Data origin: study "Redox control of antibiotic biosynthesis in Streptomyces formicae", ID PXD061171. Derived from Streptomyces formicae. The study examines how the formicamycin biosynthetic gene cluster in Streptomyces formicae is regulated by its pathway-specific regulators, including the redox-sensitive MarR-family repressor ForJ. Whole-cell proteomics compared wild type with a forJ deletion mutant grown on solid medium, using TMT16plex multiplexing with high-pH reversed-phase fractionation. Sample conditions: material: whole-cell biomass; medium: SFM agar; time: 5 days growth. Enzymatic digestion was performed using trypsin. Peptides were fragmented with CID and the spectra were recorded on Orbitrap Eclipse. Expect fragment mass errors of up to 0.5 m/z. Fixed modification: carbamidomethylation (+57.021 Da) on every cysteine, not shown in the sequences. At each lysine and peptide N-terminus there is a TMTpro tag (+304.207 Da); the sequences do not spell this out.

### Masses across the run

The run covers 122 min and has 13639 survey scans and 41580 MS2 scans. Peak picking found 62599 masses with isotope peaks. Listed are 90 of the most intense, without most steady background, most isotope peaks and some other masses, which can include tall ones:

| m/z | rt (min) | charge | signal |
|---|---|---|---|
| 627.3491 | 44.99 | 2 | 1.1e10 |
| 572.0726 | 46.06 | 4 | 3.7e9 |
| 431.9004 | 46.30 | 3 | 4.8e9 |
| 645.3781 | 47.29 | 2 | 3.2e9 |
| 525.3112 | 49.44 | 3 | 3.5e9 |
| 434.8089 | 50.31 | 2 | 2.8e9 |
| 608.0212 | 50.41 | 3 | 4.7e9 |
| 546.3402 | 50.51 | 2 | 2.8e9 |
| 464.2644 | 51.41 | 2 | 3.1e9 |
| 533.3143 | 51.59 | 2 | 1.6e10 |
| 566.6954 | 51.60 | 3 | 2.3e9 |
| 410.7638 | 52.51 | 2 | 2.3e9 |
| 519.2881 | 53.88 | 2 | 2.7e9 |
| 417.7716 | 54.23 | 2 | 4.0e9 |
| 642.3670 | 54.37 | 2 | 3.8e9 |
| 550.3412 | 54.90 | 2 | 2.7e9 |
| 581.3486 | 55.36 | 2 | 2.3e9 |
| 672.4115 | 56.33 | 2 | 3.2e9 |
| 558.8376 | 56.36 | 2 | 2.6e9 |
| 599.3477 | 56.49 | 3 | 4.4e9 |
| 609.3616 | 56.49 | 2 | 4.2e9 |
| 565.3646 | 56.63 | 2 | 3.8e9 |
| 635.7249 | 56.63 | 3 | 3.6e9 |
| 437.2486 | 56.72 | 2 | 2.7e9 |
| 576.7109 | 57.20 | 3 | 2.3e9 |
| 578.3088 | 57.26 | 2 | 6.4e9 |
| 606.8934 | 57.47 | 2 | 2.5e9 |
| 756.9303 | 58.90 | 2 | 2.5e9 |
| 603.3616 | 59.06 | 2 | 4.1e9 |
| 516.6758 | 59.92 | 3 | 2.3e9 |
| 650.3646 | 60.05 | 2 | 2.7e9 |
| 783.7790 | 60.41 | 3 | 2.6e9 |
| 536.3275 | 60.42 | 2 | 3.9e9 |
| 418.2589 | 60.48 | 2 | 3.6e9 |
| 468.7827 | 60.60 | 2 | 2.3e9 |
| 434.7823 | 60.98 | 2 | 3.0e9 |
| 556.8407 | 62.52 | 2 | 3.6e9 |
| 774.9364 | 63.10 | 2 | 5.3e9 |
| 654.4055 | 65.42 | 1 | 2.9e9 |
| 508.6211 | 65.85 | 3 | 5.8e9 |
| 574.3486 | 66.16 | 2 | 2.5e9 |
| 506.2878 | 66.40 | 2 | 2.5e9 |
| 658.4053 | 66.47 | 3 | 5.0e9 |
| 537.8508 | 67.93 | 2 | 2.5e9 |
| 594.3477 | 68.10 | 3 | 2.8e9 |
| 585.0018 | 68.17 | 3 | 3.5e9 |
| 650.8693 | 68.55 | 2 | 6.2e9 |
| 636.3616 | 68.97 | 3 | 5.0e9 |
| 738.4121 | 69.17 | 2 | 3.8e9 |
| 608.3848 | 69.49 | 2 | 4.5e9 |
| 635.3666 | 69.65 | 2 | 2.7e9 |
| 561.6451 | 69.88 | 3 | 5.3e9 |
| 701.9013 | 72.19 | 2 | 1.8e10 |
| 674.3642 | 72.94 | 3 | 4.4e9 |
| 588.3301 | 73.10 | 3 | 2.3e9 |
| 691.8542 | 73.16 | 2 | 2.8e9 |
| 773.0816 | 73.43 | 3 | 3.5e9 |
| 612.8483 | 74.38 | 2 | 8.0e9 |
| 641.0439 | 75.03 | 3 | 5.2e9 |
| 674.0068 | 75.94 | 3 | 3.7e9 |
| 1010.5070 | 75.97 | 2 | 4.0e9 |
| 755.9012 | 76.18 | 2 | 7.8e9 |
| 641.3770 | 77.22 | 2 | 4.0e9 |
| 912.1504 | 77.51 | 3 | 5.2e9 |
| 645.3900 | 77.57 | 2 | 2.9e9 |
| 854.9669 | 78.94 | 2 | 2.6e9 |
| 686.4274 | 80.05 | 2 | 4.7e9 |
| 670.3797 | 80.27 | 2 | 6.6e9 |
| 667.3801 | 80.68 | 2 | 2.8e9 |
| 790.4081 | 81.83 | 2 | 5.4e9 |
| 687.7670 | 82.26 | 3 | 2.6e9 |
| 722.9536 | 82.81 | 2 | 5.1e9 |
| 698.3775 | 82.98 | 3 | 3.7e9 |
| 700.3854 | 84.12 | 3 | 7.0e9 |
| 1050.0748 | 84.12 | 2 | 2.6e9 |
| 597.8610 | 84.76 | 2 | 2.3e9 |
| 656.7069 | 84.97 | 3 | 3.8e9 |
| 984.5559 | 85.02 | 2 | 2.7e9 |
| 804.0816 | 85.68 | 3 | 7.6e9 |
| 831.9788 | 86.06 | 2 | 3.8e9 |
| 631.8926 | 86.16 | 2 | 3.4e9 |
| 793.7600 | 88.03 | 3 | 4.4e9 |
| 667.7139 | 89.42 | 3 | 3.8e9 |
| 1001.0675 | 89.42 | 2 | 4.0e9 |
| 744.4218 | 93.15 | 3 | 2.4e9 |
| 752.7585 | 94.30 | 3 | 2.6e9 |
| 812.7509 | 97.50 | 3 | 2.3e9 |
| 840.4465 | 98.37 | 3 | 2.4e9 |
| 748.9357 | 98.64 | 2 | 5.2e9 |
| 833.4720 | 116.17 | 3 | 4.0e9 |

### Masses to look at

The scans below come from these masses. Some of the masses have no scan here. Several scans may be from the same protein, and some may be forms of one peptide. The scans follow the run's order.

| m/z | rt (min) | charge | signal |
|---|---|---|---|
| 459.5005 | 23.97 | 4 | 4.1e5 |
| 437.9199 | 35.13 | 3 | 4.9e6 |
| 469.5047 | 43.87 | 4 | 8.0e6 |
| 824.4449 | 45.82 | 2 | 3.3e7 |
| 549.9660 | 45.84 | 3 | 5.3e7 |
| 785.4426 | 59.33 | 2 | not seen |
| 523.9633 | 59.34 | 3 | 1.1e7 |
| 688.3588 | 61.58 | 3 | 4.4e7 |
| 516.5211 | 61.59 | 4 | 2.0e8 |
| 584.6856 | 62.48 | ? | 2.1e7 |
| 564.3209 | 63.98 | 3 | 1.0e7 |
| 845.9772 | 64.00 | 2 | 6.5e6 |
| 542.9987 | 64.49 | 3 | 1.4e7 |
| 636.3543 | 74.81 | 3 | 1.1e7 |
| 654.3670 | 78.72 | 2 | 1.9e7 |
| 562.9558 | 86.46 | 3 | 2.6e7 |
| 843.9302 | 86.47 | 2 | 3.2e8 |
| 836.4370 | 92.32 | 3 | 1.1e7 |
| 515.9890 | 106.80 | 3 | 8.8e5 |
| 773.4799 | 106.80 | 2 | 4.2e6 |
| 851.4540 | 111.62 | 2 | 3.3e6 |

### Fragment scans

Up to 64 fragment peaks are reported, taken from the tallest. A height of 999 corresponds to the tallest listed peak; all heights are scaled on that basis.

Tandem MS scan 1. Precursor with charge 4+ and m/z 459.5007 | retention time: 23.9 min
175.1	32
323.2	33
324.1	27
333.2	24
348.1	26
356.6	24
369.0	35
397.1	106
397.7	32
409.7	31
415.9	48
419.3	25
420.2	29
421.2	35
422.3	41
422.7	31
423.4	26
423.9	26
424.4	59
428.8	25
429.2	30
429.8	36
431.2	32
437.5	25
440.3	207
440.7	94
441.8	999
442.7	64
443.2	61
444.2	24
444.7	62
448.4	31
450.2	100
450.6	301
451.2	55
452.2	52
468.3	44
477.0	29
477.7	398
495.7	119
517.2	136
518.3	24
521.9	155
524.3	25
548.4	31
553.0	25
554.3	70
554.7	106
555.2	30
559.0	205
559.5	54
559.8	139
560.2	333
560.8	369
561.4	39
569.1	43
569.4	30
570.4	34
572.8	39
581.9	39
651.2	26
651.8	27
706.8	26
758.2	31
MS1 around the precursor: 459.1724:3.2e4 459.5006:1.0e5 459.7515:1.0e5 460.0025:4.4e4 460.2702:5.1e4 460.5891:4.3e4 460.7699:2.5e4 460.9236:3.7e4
Labelled peaks: none
ID: no peptide assigned

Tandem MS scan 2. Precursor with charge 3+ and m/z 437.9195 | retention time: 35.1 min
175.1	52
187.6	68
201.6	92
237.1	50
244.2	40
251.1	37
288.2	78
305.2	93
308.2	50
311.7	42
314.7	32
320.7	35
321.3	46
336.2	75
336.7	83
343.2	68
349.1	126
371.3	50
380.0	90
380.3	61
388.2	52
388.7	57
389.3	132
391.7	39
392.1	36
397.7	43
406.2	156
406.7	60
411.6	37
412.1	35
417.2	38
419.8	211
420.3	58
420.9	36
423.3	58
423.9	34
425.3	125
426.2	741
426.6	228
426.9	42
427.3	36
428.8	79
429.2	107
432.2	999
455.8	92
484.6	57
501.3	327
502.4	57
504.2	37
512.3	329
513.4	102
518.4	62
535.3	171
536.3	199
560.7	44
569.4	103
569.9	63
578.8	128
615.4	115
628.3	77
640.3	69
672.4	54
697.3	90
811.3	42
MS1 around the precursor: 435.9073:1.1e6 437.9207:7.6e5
Labelled peaks: y1 175.1 | b1^2 201.6 | y2 288.2 | y5^2 320.7 | b4^2 336.7 | y6^2 349.1 | y7^2 406.2 | y3 425.3 | prec-H2O^3 432.2 | y8^2 455.8 | b2 501.3 | b2 iso1 502.4 | y4 512.3 | y4 iso1 513.4 | b8^2 569.4 | b3 615.4 | y5 640.3 | b4 672.4 | y6 697.3 | y7 811.3
ID: PVNGQSHIR (0.99)

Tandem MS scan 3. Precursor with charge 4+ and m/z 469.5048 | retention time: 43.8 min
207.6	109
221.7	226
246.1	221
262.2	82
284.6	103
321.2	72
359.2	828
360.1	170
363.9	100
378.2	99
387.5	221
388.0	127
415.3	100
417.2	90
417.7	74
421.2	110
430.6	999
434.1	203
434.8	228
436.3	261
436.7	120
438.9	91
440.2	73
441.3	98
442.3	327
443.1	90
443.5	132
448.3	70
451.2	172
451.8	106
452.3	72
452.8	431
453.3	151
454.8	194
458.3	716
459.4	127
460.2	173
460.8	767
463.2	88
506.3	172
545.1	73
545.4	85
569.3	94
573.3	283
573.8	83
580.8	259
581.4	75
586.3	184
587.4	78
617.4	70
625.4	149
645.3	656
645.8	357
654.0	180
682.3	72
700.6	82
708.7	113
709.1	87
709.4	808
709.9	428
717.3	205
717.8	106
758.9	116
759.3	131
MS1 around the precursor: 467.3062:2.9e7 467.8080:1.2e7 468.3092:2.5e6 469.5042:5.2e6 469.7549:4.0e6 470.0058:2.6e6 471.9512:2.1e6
Labelled peaks: b1^2 221.7 | y2 246.1 | y3 359.2 | y3 iso1 360.1 | b4^2 415.3 | b8^3 430.6 | y4-H2O 440.2 | y4-NH3 441.3 | b1 442.3 | b1 iso1 443.1 | y4 458.3 | y4 iso1 459.4 | b6^2 545.4 | y5-NH3 569.3 | b7^2 580.8 | y5 586.3 | y5 iso1 587.4 | b8^2 645.8 | y11^2 682.3 | b9^2 709.4 | y12^2 717.3 | b10^2 758.9
ID: HACRPYAEQVIAR (0.99)

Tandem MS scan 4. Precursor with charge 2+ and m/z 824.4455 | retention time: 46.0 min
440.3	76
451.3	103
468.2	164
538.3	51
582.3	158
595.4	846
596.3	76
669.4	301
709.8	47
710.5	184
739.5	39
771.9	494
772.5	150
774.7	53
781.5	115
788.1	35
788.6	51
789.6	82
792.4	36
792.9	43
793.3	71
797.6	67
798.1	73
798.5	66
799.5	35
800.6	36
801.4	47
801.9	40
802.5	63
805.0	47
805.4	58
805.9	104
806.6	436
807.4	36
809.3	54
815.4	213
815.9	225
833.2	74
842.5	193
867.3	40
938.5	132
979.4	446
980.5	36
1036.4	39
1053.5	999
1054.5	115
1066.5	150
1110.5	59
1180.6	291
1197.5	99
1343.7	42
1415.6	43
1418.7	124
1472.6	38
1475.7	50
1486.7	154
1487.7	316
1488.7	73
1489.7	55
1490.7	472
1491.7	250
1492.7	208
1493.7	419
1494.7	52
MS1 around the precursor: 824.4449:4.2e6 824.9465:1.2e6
Labelled peaks: a1 440.3 | y1 451.3 | b1 468.2 | y2 538.3 | b2 582.3 | y3 595.4 | y3 iso1 596.3 | b3 669.4 | y4 710.5 | y5 781.5 | prec-H2O^2 815.4 | b5 867.3 | b6 938.5 | y7 979.4 | y7 iso1 980.5 | b7-NH3 1036.4 | b7 1053.5 | b7 iso1 1054.5 | y8 1066.5 | b8 1110.5 | y9 1180.6 | b9 1197.5
ID: YNSPTADGSK (0.99)

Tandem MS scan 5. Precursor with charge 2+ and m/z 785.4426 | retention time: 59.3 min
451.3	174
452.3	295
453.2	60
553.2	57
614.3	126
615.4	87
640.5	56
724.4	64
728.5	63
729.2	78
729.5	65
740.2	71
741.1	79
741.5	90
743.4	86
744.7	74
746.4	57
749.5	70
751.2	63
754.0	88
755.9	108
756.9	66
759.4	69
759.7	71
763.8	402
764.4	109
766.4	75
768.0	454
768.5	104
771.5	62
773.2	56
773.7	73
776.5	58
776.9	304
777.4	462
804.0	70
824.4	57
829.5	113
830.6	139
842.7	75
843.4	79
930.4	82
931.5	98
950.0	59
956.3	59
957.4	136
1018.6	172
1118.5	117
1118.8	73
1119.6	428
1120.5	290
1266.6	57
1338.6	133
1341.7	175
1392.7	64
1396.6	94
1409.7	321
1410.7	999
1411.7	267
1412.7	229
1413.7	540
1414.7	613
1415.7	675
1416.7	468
Labelled peaks: y1 451.3 | b1 452.3 | b1 iso1 453.2 | b2 553.2 | y2 614.3 | b3 640.5 | y3 728.5 | b4 741.5 | prec-H2O^2 776.9 | prec-NH3^2 777.4 | b5-H2O 824.4 | y4 829.5 | y5 930.4 | y7 1118.5 | b7 1119.6 | b7 iso1 1120.5
ID: FTSTTNYK (0.90)

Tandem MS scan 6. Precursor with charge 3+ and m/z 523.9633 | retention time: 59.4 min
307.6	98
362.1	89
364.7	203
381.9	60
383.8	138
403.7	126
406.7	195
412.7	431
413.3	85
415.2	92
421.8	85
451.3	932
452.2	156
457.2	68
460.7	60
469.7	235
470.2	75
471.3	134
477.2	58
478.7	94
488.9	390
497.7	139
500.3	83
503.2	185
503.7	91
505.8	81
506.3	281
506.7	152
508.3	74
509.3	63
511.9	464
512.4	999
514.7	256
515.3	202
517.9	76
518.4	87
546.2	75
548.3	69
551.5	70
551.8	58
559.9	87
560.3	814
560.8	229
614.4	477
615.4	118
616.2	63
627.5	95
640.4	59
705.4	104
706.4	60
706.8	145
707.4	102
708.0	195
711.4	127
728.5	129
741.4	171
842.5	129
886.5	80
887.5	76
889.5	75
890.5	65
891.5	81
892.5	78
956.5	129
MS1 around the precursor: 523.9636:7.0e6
Same neutral mass as scan 5, in a different charge state and at about the same time. The peaks in common include that scan's b3, b4, y1, y2 and y3.
Labelled peaks: y3^2 364.7 | b5-H2O^2 412.7 | y4^2 415.2 | b5^2 421.8 | y1 451.3 | b6-H2O^2 469.7 | b6^2 478.7 | y7^2 559.9 | y2 614.4 | y2 iso1 615.4 | b3 640.4 | y3-NH3 711.4 | y3 728.5 | b4 741.4 | b5 842.5 | b6 956.5
ID: FTSTTNYK (0.99)

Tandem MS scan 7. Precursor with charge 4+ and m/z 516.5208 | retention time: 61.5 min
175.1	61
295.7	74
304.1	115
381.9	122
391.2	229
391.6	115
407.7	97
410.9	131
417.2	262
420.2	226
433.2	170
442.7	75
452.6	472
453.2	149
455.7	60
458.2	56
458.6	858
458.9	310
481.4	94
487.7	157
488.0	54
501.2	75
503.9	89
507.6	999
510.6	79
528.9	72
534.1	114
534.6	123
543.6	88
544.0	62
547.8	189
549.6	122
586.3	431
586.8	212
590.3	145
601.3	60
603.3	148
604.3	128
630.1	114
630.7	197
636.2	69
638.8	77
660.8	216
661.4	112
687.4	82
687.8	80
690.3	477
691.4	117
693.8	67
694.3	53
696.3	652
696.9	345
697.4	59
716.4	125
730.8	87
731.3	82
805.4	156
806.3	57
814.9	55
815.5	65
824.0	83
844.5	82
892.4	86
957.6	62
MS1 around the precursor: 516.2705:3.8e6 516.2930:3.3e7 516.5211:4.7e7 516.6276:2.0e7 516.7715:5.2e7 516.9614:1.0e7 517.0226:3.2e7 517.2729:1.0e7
Labelled peaks: y1 175.1 | y2 304.1 | y3 417.2 | b5^2 453.2 | b9^3 458.6 | b7^2 586.3 | y4 603.3 | b8^2 630.1 | b9^2 687.4 | y5 690.3 | y5 iso1 691.4 | b10^2 730.8 | y6 805.4 | b11-H2O^2 814.9 | b11^2 824.0 | y7 892.4
ID: FTVRPEHSDSWIER (0.99)

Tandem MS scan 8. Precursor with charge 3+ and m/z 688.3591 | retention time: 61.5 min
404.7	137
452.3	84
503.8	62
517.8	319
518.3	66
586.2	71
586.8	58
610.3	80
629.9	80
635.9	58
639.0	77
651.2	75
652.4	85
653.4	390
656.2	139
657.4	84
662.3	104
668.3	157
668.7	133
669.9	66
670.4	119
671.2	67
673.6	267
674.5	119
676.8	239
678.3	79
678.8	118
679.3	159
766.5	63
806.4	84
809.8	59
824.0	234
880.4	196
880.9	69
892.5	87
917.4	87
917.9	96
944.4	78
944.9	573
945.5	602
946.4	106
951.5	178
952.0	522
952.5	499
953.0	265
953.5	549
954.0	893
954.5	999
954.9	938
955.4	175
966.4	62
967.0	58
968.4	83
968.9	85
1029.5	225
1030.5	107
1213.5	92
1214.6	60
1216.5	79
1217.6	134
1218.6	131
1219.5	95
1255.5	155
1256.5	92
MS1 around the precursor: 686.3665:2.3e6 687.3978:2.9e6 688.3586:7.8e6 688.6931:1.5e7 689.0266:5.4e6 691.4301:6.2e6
Same neutral mass as scan 7, in a different charge state and at about the same time. The peaks in common include scan 7's b8^2, b11^2 and y7.
Labelled peaks: b4^2 404.7 | b1 452.3 | b6^2 517.8 | b8^2 629.9 | b3 652.4 | y13^2 806.4 | b11^2 824.0 | b12^2 880.4 | y7 892.5 | b13^2 944.9 | y8 1029.5 | y8 iso1 1030.5 | y10 1255.5 | y10 iso1 1256.5
ID: FTVRPEHSDSWIER (0.99)

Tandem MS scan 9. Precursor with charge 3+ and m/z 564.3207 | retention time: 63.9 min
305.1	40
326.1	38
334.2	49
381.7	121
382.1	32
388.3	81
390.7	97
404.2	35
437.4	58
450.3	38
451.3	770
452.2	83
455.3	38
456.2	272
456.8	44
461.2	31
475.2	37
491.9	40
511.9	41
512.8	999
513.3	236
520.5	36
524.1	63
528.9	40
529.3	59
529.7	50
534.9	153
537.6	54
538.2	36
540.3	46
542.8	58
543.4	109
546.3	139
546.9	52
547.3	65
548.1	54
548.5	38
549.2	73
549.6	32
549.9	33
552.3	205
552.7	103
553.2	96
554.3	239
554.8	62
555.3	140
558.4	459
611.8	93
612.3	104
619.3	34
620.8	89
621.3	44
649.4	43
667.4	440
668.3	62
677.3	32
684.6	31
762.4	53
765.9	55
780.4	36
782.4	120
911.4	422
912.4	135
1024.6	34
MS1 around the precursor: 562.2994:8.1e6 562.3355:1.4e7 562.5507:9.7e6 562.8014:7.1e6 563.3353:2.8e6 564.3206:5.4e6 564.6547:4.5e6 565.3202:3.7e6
Labelled peaks: y4^2 390.7 | b1 404.2 | y1 451.3 | y1 iso1 452.2 | y5^2 455.3 | b6^2 456.2 | b2 475.2 | b7^2 512.8 | b8-H2O^2 554.3 | prec-H2O^3 558.4 | b9-H2O^2 611.8 | b4 619.3 | b9^2 620.8 | y3-H2O 649.4 | y3 667.4 | y3 iso1 668.3 | y4-H2O 762.4 | y4 780.4 | b5 782.4 | b6 911.4 | b6 iso1 912.4 | b7 1024.6
ID: VASGYELTDK (0.99)

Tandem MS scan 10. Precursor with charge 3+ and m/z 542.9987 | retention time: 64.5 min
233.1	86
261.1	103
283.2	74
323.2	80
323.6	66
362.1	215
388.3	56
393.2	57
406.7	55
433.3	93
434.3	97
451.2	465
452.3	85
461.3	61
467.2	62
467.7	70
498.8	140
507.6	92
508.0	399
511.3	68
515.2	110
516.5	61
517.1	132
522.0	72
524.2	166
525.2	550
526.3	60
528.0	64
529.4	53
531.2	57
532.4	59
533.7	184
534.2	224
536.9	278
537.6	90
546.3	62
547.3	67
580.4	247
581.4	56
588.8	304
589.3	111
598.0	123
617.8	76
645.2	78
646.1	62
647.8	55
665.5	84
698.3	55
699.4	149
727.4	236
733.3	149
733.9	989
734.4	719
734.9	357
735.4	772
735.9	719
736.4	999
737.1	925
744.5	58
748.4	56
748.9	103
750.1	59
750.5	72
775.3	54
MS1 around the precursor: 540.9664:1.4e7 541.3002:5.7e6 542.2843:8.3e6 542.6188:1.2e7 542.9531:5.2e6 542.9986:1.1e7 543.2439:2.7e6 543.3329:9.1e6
Labelled peaks: a1 or y1-H2O 433.3 | y1-NH3 434.3 | y1 451.2 | y1 iso1 452.3 | b1 461.3 | b7^2 524.2 | y2 580.4 | y2 iso1 581.4 | b8^2 588.8 | y3 727.4
ID: RPSLAAFEK (0.95)

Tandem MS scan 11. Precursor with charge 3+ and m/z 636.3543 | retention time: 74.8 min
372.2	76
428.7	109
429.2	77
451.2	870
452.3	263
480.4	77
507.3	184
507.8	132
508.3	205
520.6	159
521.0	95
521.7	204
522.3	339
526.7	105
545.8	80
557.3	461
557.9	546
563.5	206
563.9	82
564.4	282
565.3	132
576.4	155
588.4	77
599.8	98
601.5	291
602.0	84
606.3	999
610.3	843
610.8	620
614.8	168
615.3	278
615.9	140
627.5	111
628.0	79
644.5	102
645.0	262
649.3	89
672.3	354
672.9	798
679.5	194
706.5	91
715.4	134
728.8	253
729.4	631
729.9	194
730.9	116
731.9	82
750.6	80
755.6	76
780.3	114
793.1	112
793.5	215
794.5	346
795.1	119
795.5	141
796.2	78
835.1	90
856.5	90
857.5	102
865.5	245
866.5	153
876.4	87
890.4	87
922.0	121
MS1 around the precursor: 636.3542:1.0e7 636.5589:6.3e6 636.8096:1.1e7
Labelled peaks: b4^2 372.2 | b5^2 428.7 | y1 451.2 | y1 iso1 452.3 | b6^2 522.3 | b7^2 557.3 | y2 564.4 | y2 iso1 565.3 | b3-H2O 610.3 | b8^2 614.8 | b9^2 672.3 | y3 679.5 | a4 715.4 | b10^2 729.4 | y4 794.5 | b5 856.5 | y5 865.5 | y5 iso1 866.5
ID: HVSDLWADDLK (0.99)

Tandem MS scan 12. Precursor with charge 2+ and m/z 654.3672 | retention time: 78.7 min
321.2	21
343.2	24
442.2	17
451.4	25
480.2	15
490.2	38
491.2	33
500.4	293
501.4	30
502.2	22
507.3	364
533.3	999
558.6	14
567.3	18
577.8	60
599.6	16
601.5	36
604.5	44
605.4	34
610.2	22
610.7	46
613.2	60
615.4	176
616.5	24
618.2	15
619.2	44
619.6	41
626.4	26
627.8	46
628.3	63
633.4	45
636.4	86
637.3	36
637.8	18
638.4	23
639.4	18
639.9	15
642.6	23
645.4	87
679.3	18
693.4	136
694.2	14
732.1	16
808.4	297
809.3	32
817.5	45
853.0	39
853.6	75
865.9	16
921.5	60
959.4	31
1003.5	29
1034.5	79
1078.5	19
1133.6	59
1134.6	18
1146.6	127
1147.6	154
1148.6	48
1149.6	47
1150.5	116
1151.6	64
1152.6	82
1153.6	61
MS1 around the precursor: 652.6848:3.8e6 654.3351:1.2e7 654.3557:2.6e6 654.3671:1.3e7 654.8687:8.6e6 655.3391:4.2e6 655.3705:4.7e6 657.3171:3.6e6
Labelled peaks: b1 491.2 | y4 500.4 | y4 iso1 501.4 | y5 615.4 | y5 iso1 616.5 | prec-H2O^2 645.4 | b3 693.4 | b3 iso1 694.2 | b4 808.4 | b4 iso1 809.3 | y7 817.5 | b5 921.5 | b6 1034.5 | b7 1133.6 | b7 iso1 1134.6
ID: WSDDLLVR (0.99)

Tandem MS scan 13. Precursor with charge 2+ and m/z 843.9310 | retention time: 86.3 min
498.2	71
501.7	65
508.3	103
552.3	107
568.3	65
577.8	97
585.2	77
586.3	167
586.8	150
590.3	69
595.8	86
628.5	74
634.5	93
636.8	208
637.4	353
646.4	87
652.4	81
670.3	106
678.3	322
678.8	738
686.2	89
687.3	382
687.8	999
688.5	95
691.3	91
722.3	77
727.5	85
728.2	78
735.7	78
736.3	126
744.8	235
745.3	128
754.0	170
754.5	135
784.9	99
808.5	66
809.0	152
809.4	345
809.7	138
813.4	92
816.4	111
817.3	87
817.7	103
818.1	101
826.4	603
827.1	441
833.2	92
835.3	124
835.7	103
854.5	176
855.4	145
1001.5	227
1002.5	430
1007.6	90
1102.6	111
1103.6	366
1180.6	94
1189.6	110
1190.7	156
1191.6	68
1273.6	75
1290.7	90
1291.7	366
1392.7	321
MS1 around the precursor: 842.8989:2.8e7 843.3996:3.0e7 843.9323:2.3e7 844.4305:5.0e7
Labelled peaks: y4 498.2 | y5-NH3 568.3 | y5 585.2 | b3 590.3 | y6 686.2 | b4 691.3 | y7-NH3 816.4 | y7 833.2 | b5 854.5 | b6 1001.5 | b7 1102.6 | y10-H2O 1180.6 | b8 1189.6 | b9 1290.7
ID: ALTTYFTSTTNY (0.85); else other (0.15)

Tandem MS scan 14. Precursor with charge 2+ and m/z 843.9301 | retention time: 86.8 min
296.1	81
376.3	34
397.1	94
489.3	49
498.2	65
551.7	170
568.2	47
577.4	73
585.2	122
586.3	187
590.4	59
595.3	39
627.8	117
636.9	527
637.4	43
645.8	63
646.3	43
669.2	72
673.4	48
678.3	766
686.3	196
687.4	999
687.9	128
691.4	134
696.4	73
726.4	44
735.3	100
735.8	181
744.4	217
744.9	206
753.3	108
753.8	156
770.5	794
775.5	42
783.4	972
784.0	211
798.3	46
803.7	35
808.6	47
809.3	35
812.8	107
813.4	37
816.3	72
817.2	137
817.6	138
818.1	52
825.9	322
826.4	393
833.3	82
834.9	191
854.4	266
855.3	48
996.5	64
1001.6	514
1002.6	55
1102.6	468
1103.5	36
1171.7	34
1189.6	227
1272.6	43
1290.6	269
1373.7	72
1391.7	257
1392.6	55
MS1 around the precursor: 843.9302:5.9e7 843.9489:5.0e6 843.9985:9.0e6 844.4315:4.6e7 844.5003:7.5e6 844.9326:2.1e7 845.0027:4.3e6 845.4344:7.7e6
The same precursor as scan 13. Shared peaks include that scan's b6, b7, b8, b9, y4, y5, y6 and y7.
Labelled peaks: y2 296.1 | b1 376.3 | y3 397.1 | b2 489.3 | y4 498.2 | y5-NH3 568.2 | y5 585.2 | b3 590.4 | y6-NH3 669.2 | b4-H2O 673.4 | y6 686.3 | b4 691.4 | y7-NH3 816.3 | a5 826.4 | y7 833.3 | prec-H2O^2 834.9 | b5 854.4 | b5 iso1 855.3 | y8 996.5 | b6 1001.6 | b6 iso1 1002.6 | b7 1102.6 | b7 iso1 1103.5 | b8-H2O 1171.7 | b8 1189.6 | b9-H2O 1272.6 | b9 1290.6 | b10-H2O 1373.7 | b10 1391.7 | b10 iso1 1392.6
ID: ALTTYFTSTTNY (0.99)

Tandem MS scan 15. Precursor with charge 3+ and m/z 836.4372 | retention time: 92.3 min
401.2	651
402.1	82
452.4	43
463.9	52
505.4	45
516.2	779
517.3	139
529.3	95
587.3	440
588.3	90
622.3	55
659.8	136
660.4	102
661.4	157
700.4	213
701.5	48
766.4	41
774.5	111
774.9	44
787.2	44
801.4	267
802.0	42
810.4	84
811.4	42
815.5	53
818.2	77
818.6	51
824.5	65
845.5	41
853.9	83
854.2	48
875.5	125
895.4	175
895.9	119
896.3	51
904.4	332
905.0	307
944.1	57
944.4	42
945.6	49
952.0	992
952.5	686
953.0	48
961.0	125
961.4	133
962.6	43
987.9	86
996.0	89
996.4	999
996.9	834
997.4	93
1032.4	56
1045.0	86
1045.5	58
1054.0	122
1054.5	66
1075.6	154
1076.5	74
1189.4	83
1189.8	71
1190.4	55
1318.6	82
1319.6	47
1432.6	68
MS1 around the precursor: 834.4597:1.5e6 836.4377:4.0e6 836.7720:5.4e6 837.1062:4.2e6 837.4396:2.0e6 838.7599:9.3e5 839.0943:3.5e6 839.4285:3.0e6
Labelled peaks: y3 401.2 | y3 iso1 402.1 | b2 505.4 | y4 516.2 | y4 iso1 517.3 | y5 587.3 | y5 iso1 588.3 | y11^2 or b10^2 659.8 | b4 661.4 | y6 700.4 | y6 iso1 701.5 | b5 774.5 | y7 801.4 | b13^2 853.9 | b6 875.5 | b14-H2O^2 895.4 | b14^2 904.4 | b15-H2O^2 952.0 | b15^2 961.4 | b7 962.6 | b16^2 996.4 | b17-H2O^2 1045.0 | b17^2 1054.0 | b8 1075.6 | b8 iso1 1076.5 | y10 1189.4 | b9 1189.8 | y11 1318.6 | y11 iso1 1319.6 | y12 1432.6
ID: SLGVLTSLNECDLTLADPER (0.99)

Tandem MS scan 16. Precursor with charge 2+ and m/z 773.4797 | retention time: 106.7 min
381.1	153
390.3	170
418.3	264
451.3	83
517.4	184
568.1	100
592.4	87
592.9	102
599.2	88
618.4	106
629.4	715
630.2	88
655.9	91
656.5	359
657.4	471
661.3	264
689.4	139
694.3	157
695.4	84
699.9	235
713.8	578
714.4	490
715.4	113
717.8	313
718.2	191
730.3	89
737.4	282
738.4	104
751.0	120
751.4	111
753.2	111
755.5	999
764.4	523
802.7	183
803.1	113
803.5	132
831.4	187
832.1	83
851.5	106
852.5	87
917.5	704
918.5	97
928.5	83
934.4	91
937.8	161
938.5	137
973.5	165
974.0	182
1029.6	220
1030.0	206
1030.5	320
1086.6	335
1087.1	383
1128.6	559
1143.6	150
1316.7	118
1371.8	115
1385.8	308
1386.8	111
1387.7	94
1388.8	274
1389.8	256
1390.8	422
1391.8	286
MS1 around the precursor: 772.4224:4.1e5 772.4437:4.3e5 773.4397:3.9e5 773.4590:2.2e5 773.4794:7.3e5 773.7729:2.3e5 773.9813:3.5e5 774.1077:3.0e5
Labelled peaks: a1 390.3 | b1 418.3 | b2 517.4 | b3 618.4 | y5 629.4 | y5 iso1 630.2 | b4 689.4 | prec-H2O^2 764.4 | b6 917.5 | b6 iso1 918.5 | y8 928.5 | y9 1029.6 | b7 1030.5 | y10 1128.6 | b8 1143.6 | b10 1371.8
ID: IVTALDLLVER (0.99)

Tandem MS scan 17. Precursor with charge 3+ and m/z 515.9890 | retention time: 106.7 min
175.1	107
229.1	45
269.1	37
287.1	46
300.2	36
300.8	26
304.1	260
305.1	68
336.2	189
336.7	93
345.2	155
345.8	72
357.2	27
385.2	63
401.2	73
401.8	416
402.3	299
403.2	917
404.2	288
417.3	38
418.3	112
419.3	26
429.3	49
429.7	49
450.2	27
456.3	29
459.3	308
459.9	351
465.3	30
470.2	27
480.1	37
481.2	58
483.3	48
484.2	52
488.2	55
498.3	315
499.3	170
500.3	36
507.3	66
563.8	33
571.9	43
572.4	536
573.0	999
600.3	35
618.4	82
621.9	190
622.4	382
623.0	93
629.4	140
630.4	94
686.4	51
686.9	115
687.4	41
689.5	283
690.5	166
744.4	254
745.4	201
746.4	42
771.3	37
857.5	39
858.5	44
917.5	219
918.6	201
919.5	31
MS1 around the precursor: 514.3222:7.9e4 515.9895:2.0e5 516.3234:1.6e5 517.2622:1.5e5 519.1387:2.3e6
Same neutral mass as scan 16, in a different charge state and at about the same time. The peaks in common include that scan's b1, b3, b4, b6 and y5.
Labelled peaks: y1 175.1 | y2-NH3 287.1 | y2 304.1 | b4^2 345.2 | y3-H2O 385.2 | b5^2 401.8 | y3 403.2 | y3 iso1 404.2 | b1 418.3 | b1 iso1 419.3 | y7^2 429.3 | b6^2 459.3 | y4-H2O 498.3 | b8^2 572.4 | b3 618.4 | b9^2 622.4 | y5 629.4 | b10^2 686.9 | b4 689.5 | b4 iso1 690.5 | y6 744.4 | y7 857.5 | b6 917.5
ID: IVTALDLLVER (0.99)

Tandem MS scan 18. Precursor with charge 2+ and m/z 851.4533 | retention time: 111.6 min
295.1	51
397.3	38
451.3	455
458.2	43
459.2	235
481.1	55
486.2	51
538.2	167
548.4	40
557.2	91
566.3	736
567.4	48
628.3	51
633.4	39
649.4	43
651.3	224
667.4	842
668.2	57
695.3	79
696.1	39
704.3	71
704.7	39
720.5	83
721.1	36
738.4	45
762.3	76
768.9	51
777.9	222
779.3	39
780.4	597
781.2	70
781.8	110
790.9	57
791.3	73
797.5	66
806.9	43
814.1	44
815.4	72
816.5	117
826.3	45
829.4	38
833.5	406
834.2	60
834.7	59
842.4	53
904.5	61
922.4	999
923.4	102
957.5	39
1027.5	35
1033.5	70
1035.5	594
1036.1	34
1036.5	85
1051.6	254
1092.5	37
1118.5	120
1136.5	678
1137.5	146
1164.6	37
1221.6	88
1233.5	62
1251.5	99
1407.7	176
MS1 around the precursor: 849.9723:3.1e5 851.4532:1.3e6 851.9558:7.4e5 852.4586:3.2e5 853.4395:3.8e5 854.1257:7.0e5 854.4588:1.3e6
Labelled peaks: none
ID: not identified

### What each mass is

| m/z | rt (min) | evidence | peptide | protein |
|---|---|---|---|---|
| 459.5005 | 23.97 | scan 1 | unassigned | - |
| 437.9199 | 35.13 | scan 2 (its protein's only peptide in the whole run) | PVNGQSHIR | Prolyl endopeptidase (A0A291Q1P9) (rests on one peptide) |
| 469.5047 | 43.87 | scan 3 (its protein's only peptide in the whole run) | HACRPYAEQVIAR | NACHT domain-containing protein (A0A291QD15) (rests on one peptide) |
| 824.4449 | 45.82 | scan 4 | YNSPTADGSK | Neutral metalloproteinase (A0A291Q2C1) |
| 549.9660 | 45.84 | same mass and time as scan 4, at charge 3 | YNSPTADGSK | Neutral metalloproteinase (A0A291Q2C1) |
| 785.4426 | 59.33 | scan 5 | FTSTTNYK | Neutral metalloproteinase (A0A291Q2C1) |
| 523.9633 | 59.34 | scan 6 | FTSTTNYK | Neutral metalloproteinase (A0A291Q2C1) |
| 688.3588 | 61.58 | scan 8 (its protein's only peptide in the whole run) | FTVRPEHSDSWIER | Antibiotic biosynthesis monooxygenase (A0A291QE38) (rests on one peptide) |
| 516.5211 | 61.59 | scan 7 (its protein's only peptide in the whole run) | FTVRPEHSDSWIER | Antibiotic biosynthesis monooxygenase (A0A291QE38) (rests on one peptide) |
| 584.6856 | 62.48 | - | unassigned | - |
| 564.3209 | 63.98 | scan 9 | VASGYELTDK | Neutral metalloproteinase (A0A291Q2C1) |
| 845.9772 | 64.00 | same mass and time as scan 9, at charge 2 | VASGYELTDK | Neutral metalloproteinase (A0A291Q2C1) |
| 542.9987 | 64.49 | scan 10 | RPSLAAFEK | Putrescine ABC transporter putrescine-binding protein PotF (A0A291QGK1) |
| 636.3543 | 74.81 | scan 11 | HVSDLWADDLK | Putrescine ABC transporter putrescine-binding protein PotF (A0A291QGK1) |
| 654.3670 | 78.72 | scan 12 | WSDDLLVR | Uncharacterized protein (A0A291Q0T6) |
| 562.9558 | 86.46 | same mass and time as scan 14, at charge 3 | ALTTYFTSTTNY | Neutral metalloproteinase (A0A291Q2C1) |
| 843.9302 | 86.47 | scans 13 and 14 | ALTTYFTSTTNY | Neutral metalloproteinase (A0A291Q2C1) |
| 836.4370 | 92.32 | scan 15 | SLGVLTSLNECDLTLADPER | NACHT domain-containing protein (A0A291QLQ7) |
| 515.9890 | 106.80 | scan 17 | IVTALDLLVER | NACHT domain-containing protein (A0A291QLQ7) |
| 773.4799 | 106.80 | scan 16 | IVTALDLLVER | NACHT domain-containing protein (A0A291QLQ7) |
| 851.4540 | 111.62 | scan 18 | unassigned | - |

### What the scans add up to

- Scans 4, 5, 6, 9, 13 and 14: 4 peptides of Neutral metalloproteinase (KY5_0630c, A0A291Q2C1). These scans cover residues 236-245, 472-481 and 497-509 of its 543 residues.
- Scans 10 and 11: 2 peptides of Putrescine ABC transporter putrescine-binding protein PotF (KY5_5813, A0A291QGK1). These scans cover residues 65-73 and 180-190 of its 387 residues.
- Scans 15, 16 and 17: 2 peptides of NACHT domain-containing protein (KY5_7611, A0A291QLQ7). These scans cover residues 170-180 and 847-866 of its 1000 residues.